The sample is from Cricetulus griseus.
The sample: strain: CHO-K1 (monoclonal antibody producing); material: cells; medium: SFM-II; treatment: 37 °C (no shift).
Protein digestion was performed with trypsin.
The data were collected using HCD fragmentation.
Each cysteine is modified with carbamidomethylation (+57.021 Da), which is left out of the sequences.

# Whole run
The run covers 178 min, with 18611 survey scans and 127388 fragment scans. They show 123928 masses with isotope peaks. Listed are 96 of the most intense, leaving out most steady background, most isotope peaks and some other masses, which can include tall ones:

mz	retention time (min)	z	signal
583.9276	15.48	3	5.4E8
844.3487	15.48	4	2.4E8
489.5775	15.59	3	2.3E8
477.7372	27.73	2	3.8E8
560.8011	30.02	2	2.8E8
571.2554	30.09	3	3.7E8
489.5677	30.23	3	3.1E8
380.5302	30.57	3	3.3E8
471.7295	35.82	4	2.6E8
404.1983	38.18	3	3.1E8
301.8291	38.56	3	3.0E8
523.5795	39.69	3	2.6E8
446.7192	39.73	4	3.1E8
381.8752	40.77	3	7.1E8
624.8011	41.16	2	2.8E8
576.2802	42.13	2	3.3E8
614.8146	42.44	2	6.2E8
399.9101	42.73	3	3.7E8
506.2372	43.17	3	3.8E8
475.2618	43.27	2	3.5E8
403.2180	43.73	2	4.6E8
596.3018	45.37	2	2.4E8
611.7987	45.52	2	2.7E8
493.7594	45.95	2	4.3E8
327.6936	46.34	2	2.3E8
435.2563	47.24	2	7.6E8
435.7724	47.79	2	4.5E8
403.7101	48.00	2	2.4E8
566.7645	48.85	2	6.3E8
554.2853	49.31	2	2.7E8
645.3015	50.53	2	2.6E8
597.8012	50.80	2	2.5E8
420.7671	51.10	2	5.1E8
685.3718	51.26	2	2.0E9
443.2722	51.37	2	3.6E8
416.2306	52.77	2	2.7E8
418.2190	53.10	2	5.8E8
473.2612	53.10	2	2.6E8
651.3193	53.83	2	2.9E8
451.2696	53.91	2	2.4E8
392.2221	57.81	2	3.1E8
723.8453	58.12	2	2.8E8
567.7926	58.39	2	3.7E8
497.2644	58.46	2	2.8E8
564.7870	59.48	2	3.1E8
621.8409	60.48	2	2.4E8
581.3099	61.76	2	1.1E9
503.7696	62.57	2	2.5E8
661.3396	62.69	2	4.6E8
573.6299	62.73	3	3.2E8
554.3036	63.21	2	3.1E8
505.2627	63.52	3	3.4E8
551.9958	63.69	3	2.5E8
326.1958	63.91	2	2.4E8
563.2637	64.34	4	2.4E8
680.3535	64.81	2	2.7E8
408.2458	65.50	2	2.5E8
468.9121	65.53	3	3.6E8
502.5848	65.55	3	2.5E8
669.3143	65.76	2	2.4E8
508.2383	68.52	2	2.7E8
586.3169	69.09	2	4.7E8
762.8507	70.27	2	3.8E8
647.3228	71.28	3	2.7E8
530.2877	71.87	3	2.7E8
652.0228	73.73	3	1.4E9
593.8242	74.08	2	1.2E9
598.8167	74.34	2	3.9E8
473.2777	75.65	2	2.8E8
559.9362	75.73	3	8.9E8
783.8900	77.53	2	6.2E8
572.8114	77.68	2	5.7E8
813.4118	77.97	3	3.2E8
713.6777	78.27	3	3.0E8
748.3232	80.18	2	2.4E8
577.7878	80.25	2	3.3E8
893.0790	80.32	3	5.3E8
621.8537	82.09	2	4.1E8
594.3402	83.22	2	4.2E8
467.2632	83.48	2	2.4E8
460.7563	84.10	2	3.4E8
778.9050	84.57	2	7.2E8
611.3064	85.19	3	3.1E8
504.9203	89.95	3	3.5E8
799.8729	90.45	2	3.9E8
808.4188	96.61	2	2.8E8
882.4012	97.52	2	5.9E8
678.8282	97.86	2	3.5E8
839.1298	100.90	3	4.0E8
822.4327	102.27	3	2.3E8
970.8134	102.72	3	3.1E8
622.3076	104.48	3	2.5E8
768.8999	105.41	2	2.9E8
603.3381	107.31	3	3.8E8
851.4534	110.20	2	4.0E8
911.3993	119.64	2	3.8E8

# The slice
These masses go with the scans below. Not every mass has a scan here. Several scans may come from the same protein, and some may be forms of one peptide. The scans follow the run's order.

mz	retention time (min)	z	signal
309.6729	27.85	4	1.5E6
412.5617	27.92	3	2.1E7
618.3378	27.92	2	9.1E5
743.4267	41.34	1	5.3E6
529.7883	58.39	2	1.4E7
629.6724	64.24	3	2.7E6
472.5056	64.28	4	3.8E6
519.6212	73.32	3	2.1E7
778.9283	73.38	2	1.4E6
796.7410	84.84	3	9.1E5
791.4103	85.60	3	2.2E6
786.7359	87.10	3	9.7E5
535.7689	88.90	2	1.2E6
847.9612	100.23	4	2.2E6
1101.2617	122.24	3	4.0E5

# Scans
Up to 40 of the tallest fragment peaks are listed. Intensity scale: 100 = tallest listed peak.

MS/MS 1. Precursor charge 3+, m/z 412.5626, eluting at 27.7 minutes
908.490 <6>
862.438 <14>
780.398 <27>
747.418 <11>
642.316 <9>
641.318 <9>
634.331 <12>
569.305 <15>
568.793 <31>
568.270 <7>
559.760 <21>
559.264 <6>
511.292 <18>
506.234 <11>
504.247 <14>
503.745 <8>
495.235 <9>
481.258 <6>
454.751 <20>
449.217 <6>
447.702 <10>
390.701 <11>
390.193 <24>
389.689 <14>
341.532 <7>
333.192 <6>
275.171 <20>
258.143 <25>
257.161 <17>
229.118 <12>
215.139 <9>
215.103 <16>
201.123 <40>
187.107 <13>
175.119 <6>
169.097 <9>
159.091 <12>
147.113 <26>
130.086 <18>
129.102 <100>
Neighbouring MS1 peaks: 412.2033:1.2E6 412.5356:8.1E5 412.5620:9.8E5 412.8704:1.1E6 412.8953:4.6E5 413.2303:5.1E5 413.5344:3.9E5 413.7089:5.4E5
ID: VDLKGPHVDQK - near certain, 99%
Source protein: Protein AHNAK2 isoform X2 (Ahnak2, A0A9J7FZR3)
Fragment matches: y1 = 147.113 | y2 = 275.171 | y3 = 390.193 | y7 = 780.398 | y7++ = 390.701 | y8 = 908.490 | y8++ = 454.751 | y9++ = 511.292 | b2 = 215.103 | b7 = 747.418 | b9++ = 481.258 | y1-H2O = 129.102 | y1-NH3 = 130.086 | y2-H2O = 257.161 | y2-NH3 = 258.143 | a2 = 187.107 | internal PHVD = 449.217

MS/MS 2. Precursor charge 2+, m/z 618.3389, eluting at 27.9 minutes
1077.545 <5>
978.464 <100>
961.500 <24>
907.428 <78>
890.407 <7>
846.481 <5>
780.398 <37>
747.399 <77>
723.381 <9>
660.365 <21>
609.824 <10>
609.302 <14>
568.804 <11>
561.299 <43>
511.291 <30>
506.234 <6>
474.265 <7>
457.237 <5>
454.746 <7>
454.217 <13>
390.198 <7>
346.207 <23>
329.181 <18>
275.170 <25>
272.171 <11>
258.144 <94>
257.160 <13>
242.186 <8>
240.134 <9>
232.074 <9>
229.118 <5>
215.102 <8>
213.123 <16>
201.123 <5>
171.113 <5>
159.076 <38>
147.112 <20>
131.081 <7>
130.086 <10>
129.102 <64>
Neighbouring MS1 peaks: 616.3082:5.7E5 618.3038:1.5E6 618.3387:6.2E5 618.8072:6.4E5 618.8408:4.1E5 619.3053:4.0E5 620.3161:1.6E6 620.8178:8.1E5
Same neutral mass as scan 1, in a different charge state and at about the same time. Recurring here: scan 1's b2, y1, y2, y3, y7, y8++ and y9++.
ID: VDLKGPHVDQK - near certain, 99%
Source protein: Protein AHNAK2 isoform X2 (Ahnak2, A0A9J7FZR3)
Fragment matches: y1 = 147.112 | y2 = 275.170 | y3 = 390.198 | y6 = 723.381 | y7 = 780.398 | y8++ = 454.746 | y9++ = 511.291 | y10++ = 568.804 | b2 = 215.102 | b8 = 846.481 | b9 = 961.500 | y1-H2O = 129.102 | y1-NH3 = 130.086 | y2-H2O = 257.160 | y2-NH3 = 258.144 | y5-NH3 = 609.302 | precursor-NH3++ = 609.824
Likely co-fragmented peptide: TGVACSVSQAQK (2+, m/z 618.30): b2 = 159.076 | b4 = 329.181 | y3 = 346.207 | y4 = 474.265 | y5 = 561.299 | y6 = 660.365 | y7 = 747.399 | b9 = 890.407 | y8 = 907.428 | y9 = 978.464

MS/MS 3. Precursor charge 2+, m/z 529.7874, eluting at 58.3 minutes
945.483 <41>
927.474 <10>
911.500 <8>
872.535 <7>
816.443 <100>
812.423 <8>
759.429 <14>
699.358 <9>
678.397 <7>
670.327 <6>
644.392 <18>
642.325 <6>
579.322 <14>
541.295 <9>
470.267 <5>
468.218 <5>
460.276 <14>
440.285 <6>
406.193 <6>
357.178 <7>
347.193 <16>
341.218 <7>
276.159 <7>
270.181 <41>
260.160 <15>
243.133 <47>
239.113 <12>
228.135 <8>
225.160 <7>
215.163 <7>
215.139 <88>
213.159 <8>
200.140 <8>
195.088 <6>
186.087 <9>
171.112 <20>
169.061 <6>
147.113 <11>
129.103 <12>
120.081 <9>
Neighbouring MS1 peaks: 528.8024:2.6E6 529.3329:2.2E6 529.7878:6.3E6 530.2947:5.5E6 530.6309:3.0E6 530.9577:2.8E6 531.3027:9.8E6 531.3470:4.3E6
ID: LEGDLALAEK - near certain, 99%
Source protein: Protein AHNAK2 isoform X2 (Ahnak2, A0A9J7FZR3)
Fragment matches: y1 = 147.113 | y2 = 276.159 | y3 = 347.193 | y4 = 460.276 | y6 = 644.392 | y7 = 759.429 | y8 = 816.443 | y9 = 945.483 | b2 = 243.133 | y1-H2O = 129.103 | y9-H2O = 927.474 | a2 = 215.139 | internal GDLA = 357.178

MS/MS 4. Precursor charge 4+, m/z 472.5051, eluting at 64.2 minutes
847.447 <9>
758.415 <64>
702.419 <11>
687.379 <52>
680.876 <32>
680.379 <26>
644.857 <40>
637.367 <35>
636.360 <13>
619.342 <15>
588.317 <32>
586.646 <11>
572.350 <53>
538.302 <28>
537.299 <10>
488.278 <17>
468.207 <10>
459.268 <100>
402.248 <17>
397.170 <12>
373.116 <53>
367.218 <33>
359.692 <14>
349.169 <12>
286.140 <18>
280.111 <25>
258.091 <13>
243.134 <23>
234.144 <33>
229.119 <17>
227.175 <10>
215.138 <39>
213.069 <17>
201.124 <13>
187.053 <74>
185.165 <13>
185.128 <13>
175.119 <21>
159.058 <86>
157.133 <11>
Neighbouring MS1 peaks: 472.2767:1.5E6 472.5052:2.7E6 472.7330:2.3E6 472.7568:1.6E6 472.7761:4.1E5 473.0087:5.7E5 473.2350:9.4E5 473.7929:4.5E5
ID: LEGDLALAEKDLAAKDSK - near certain, 99%
Source protein: Protein AHNAK2 isoform X2 (Ahnak2, A0A9J7FZR3)
Fragment matches: y2 = 234.144 | y3 = 349.169 | y6 = 619.342 | y8 = 847.447 | y9++ = 488.278 | y11++ = 588.317 | y12++ = 644.857 | y13++ = 680.379 | b2 = 243.134 | b4-H2O = 397.170 | a2 = 215.138 | internal GDL = 286.140 | y13++ isotope = 680.876

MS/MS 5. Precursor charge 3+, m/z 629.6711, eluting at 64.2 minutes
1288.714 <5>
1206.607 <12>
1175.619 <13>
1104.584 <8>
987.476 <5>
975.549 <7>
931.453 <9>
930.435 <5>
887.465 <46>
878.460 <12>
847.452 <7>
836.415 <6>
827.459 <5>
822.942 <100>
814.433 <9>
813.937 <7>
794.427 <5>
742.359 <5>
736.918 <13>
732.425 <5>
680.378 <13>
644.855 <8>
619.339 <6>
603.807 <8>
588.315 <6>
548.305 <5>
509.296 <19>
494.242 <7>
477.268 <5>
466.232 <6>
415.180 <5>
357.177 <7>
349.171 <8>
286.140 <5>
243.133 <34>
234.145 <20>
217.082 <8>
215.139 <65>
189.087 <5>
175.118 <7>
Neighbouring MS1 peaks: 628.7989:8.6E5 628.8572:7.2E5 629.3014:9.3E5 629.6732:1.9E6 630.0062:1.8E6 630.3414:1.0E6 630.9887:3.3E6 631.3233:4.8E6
Same neutral mass as scan 4, in a different charge state and at about the same time. The peaks in common include scan 4's b2, y2, y3, y6, y8, y11++, y12++ and y13++.
ID: LEGDLALAEKDLAAKDSK - near certain, 99%
Source protein: Protein AHNAK2 isoform X2 (Ahnak2, A0A9J7FZR3)
Fragment matches: y2 = 234.145 | y3 = 349.171 | y4 = 477.268 | y5 = 548.305 | y6 = 619.339 | y7 = 732.425 | y8 = 847.452 | y9 = 975.549 | y10 = 1104.584 | y11 = 1175.619 | y11++ = 588.315 | y12 = 1288.714 | y12++ = 644.855 | y13++ = 680.378 | y14++ = 736.918 | y15++ = 794.427 | y16++ = 822.942 | y17++ = 887.465 | b2 = 243.133 | b4 = 415.180 | y16-H2O++ = 813.937 | y16-NH3++ = 814.433 | y17-H2O++ = 878.460 | a2 = 215.139 | internal GDL = 286.140 | internal GDLA = 357.177

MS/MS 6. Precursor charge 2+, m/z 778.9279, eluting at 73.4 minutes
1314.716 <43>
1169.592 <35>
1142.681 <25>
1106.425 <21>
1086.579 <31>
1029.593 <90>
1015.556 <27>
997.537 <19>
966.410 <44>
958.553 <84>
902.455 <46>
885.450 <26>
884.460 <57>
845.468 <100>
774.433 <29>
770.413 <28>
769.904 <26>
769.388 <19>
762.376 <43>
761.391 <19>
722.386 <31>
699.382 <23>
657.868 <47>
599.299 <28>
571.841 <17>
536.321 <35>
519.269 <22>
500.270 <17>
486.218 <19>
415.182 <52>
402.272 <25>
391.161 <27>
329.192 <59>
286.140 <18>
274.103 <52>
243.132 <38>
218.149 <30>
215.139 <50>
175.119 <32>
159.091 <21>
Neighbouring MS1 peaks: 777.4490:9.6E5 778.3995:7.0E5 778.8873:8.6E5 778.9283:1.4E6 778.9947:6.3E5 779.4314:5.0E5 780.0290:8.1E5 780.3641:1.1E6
Relative to scan 5, this peptide measures about 330.15 Da lighter. The peaks in common include that scan's b2 and b4. Shifted by that mass: that scan's y5 to 218.149 (y2 here), y7 to 402.272 (y4 here), y10 to 774.433 (y7 here), y11 to 845.468 (y8 here), y12 to 958.553 (y9 here).
ID: LEGDLALAEKDLAAK - near certain, 99%
Source protein: Protein AHNAK2 isoform X2 (Ahnak2, A0A9J7FZR3)
Fragment matches: y2 = 218.149 | y4 = 402.272 | y7 = 774.433 | y8 = 845.468 | y9 = 958.553 | y10 = 1029.593 | y11 = 1142.681 | y11++ = 571.841 | y13 = 1314.716 | y13++ = 657.868 | y14++ = 722.386 | b2 = 243.132 | b4 = 415.182 | b6 = 599.299 | y5-NH3 = 500.270 | a2 = 215.139 | precursor-NH3++ = 770.413 | internal GDL = 286.140
Likely co-fragmented peptide: TGDLGDINAEQLPGR (2+, m/z 778.39): y1 = 175.119 | b3 = 274.103 | y3 = 329.192 | y8 = 884.460 | y9 = 997.537 | y11 = 1169.592

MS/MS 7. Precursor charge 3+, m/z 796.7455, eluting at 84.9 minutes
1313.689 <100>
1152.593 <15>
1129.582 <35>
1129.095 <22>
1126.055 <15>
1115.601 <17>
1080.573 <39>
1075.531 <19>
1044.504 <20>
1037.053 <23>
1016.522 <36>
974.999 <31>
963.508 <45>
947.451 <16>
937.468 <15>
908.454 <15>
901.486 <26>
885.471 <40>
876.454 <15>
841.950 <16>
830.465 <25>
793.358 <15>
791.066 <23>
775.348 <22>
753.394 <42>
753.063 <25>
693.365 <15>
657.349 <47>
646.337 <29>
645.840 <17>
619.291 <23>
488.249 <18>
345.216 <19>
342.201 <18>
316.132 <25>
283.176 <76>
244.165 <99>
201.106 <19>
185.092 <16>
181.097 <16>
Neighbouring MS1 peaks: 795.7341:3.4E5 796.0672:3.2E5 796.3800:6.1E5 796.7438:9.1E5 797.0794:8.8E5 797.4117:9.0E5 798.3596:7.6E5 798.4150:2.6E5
ID: MPSFGVSAP(+15.99)GKPTVDASLEVASPK - very likely, 90%
Source protein: Protein AHNAK2 isoform X2 (Ahnak2, A0A9J7FZR3)
Fragment matches: y2 = 244.165 | y8 = 830.465 | y9 = 901.486 | y10 = 1016.522 | y11 = 1115.601 | y13 = 1313.689 | y13++ = 657.349 | y17++ = 841.950 | y18++ = 885.471 | y20++ = 963.508 | y21++ = 1037.053 | y22++ = 1080.573 | y23++ = 1129.095 | y23+++ = 753.063 | b3 = 316.132 | b6 = 619.291 | b11 = 1075.531 | y18-H2O++ = 876.454 | a2 = 201.106 | precursor-NH3+++ = 791.066 | internal PS = 185.092 | internal GKP = 283.176 | internal LEV = 342.201 | internal PSFGV = 488.249 | y23+++ isotope = 753.394

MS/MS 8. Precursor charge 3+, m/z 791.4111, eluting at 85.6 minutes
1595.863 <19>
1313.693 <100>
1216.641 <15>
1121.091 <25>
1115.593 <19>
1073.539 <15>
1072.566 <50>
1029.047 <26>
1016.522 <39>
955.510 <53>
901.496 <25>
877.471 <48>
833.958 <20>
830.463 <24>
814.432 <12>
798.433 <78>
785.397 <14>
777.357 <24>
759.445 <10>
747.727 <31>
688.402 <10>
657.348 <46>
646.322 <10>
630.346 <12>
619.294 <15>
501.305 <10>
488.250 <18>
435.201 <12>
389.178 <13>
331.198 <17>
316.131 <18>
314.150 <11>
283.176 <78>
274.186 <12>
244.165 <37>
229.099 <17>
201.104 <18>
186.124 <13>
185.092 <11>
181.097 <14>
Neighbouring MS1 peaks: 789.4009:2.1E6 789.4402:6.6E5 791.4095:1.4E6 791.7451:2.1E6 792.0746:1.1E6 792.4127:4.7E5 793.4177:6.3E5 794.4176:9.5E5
Against scan 7, this peptide measures about 16.00 Da lighter. Recurring here: that scan's b6, y2, y8, y9, y10, y11, y13 and y13++. Moved by the same mass, divided by the ion's charge: scan 7's y17++ to 833.958, y18++ to 877.471, y20++ to 955.510, y21++ to 1029.047, y22++ to 1072.566.
ID: MPSFGVSAPGKPTVDASLEVASPK - near certain, 99%
Source protein: Protein AHNAK2 isoform X2 (Ahnak2, A0A9J7FZR3)
Fragment matches: y2 = 244.165 | y3 = 331.198 | y5 = 501.305 | y6 = 630.346 | y8 = 830.463 | y9 = 901.496 | y10 = 1016.522 | y11 = 1115.593 | y12 = 1216.641 | y13 = 1313.693 | y13++ = 657.348 | y16 = 1595.863 | y16++ = 798.433 | y17++ = 833.958 | y18++ = 877.471 | y20++ = 955.510 | y21++ = 1029.047 | y22++ = 1072.566 | y23++ = 1121.091 | y23+++ = 747.727 | b2 = 229.099 | b3 = 316.131 | b6 = 619.294 | b8 = 777.357 | a2 = 201.104 | precursor-H2O+++ = 785.397 | internal PS = 185.092 | internal GK = 186.124 | internal PGK = 283.176 | internal PSFGV = 488.250

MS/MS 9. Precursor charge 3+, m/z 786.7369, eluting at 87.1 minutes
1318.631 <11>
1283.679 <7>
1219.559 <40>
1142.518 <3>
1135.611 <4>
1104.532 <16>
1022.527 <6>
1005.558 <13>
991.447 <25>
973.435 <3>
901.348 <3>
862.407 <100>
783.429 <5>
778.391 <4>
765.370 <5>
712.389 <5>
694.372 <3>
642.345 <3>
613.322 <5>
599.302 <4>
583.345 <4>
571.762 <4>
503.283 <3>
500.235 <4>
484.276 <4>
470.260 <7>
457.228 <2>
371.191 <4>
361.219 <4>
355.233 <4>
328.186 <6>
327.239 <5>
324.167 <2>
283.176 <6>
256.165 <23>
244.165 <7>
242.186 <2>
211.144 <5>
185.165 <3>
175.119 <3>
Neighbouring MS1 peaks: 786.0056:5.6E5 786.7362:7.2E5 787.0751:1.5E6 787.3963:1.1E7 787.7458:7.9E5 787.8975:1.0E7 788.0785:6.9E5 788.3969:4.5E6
ID: MPSFGVSSPGKPTVDASLDVAAPK - toss-up, 40% / M(+15.99)PSFGVSAPGKPTVDASLDVAAPK - long shot, 15% / another sequence or form - toss-up, 45%
More than one peptide fits the precursor and some of the fragments.
Source protein: Protein AHNAK2 isoform X2 (Ahnak2, A0A9J7FZR3), if the peptide is right
Fragment matches for the leading candidate: y2 = 244.165 | y13 = 1283.679 | y13++ = 642.345 | y16++ = 783.429
Likely co-fragmented peptide: AALVDLEPGTMDSVR (2+, m/z 787.39): y1 = 175.119 | b3 = 256.165 | b4 = 355.233 | y3 = 361.219 | b5 = 470.260 | b6 = 583.345 | b7 = 712.389 | y8 = 862.407 | y9 = 991.447 | y10 = 1104.532 | y11 = 1219.559 | y12 = 1318.631

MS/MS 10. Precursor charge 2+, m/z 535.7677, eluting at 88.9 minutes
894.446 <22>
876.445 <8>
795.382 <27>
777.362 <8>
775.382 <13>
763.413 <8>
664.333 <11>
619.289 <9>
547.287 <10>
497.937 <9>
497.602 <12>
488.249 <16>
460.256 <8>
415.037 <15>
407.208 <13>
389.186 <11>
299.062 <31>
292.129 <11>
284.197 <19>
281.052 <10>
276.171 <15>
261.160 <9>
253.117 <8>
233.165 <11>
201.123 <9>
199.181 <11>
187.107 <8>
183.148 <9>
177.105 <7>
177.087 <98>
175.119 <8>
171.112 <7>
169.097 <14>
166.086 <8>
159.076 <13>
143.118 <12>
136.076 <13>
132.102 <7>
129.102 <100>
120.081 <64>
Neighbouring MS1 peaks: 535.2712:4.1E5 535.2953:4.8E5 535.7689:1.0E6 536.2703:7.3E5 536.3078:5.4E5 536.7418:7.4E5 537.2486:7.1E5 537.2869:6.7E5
ID: FKMPSFGVSA - toss-up, 50% / another sequence or form - toss-up, 50%
Source protein: Protein AHNAK2 isoform X2 (Ahnak2, A0A9J7FZR3), if the peptide is right
Fragment matches: y2 = 177.087 | y7 = 664.333 | b2 = 276.171 | b3 = 407.208 | b7 = 795.382 | b8 = 894.446 | y2-H2O = 159.076 | b7-H2O = 777.362 | b7-H2O++ = 389.186 | b8-H2O = 876.445 | internal VS-H2O = 169.097 | internal VS = 187.107 | internal SFG = 292.129 | internal PSFGV = 488.249 | imm F = 120.081

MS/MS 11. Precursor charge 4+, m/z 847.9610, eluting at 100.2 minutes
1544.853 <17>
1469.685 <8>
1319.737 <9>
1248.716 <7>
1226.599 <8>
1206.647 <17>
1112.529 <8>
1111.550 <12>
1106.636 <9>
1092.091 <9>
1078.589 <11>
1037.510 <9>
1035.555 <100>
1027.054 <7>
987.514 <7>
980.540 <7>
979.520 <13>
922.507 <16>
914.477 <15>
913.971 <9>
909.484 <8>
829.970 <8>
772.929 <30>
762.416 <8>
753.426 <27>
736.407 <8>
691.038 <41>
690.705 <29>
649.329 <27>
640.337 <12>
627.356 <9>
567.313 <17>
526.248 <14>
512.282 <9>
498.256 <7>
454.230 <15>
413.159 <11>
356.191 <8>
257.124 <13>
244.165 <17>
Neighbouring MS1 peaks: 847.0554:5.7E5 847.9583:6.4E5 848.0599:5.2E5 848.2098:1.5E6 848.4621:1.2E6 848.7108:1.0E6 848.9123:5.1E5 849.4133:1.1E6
ID: AGQVGVQLPEVQLPEGELPAQAAAGADLKGHLPK - very likely, 90%
Source protein: Protein AHNAK2 isoform X2 (Ahnak2, A0A9J7FZR3)
Fragment matches: y2 = 244.165 | y11 = 1106.636 | y13 = 1248.716 | y16 = 1544.853 | y16++ = 772.929 | y19++ = 922.507 | y21++ = 1035.555 | y21+++ = 690.705 | y22++ = 1092.091 | b3 = 257.124 | b4 = 356.191 | b6 = 512.282 | b7 = 640.337 | b8 = 753.426 | b10 = 979.520 | b11 = 1078.589 | b12 = 1206.647 | b13 = 1319.737 | internal PEVQ = 454.230 | internal PEGEL = 526.248 | internal PEVQL = 567.313 | y21+++ isotope = 691.038

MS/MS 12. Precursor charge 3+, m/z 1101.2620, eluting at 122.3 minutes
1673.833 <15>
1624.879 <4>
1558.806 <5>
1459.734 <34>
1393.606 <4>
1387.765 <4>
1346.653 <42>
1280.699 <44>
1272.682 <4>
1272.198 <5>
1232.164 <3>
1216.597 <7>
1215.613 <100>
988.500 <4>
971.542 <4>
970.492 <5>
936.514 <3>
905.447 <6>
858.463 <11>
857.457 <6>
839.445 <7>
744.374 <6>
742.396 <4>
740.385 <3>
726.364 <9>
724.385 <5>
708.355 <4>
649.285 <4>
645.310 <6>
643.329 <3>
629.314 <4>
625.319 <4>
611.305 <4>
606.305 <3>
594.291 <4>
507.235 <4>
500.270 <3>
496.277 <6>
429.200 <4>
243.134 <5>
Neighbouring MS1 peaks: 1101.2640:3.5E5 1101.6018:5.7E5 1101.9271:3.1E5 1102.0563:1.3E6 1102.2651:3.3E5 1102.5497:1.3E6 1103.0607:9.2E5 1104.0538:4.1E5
ID: LEADVTLPPVQGDLKTPDLSIQLPSADLEVK - very likely, 90%
Source protein: Protein AHNAK2 isoform X2 (Ahnak2, A0A9J7FZR3)
Fragment matches: y8 = 858.463 | y9 = 971.542 | y15 = 1624.879 | y23++ = 1232.164 | y24++ = 1280.699 | y26++ = 1387.765 | b2 = 243.134 | b4 = 429.200 | b6 = 629.314 | b7 = 742.396 | b8 = 839.445 | b9 = 936.514 | y7-NH3 = 744.374 | y24-NH3++ = 1272.198 | b6-H2O = 611.305 | b7-H2O = 724.385 | internal PPVQGD = 594.291

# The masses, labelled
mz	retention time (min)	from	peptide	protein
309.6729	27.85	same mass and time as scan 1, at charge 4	VDLKGPHVDQK	Ahnak2
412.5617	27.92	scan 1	VDLKGPHVDQK	Ahnak2
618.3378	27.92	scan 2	VDLKGPHVDQK	Ahnak2
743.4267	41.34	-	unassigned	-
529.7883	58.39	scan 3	LEGDLALAEK	Ahnak2
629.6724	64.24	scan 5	LEGDLALAEKDLAAKDSK	Ahnak2
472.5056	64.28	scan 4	LEGDLALAEKDLAAKDSK	Ahnak2
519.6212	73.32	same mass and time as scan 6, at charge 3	LEGDLALAEKDLAAK	Ahnak2
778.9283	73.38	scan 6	LEGDLALAEKDLAAK	Ahnak2
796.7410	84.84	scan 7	MPSFGVSAP(+15.99)GKPTVDASLEVASPK	Ahnak2
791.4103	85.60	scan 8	MPSFGVSAPGKPTVDASLEVASPK	Ahnak2
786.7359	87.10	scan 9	MPSFGVSSPGKPTVDASLDVAAPK (only a guess)	Ahnak2, if the peptide is right
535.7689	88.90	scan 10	FKMPSFGVSA (uncertain)	Ahnak2, if the peptide is right
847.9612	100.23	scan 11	AGQVGVQLPEVQLPEGELPAQAAAGADLKGHLPK	Ahnak2
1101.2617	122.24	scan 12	LEADVTLPPVQGDLKTPDLSIQLPSADLEVK	Ahnak2

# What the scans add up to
- Scans 1, 2, 3, 4, 5, 6, 7, 8, 11 and 12: 7 peptides of Protein AHNAK2 isoform X2 (Ahnak2, A0A9J7FZR3). These scans cover residues 900-910, 971-1059 and 1116-1133 of its 6223 residues. Scans 9 and 10 may belong here too.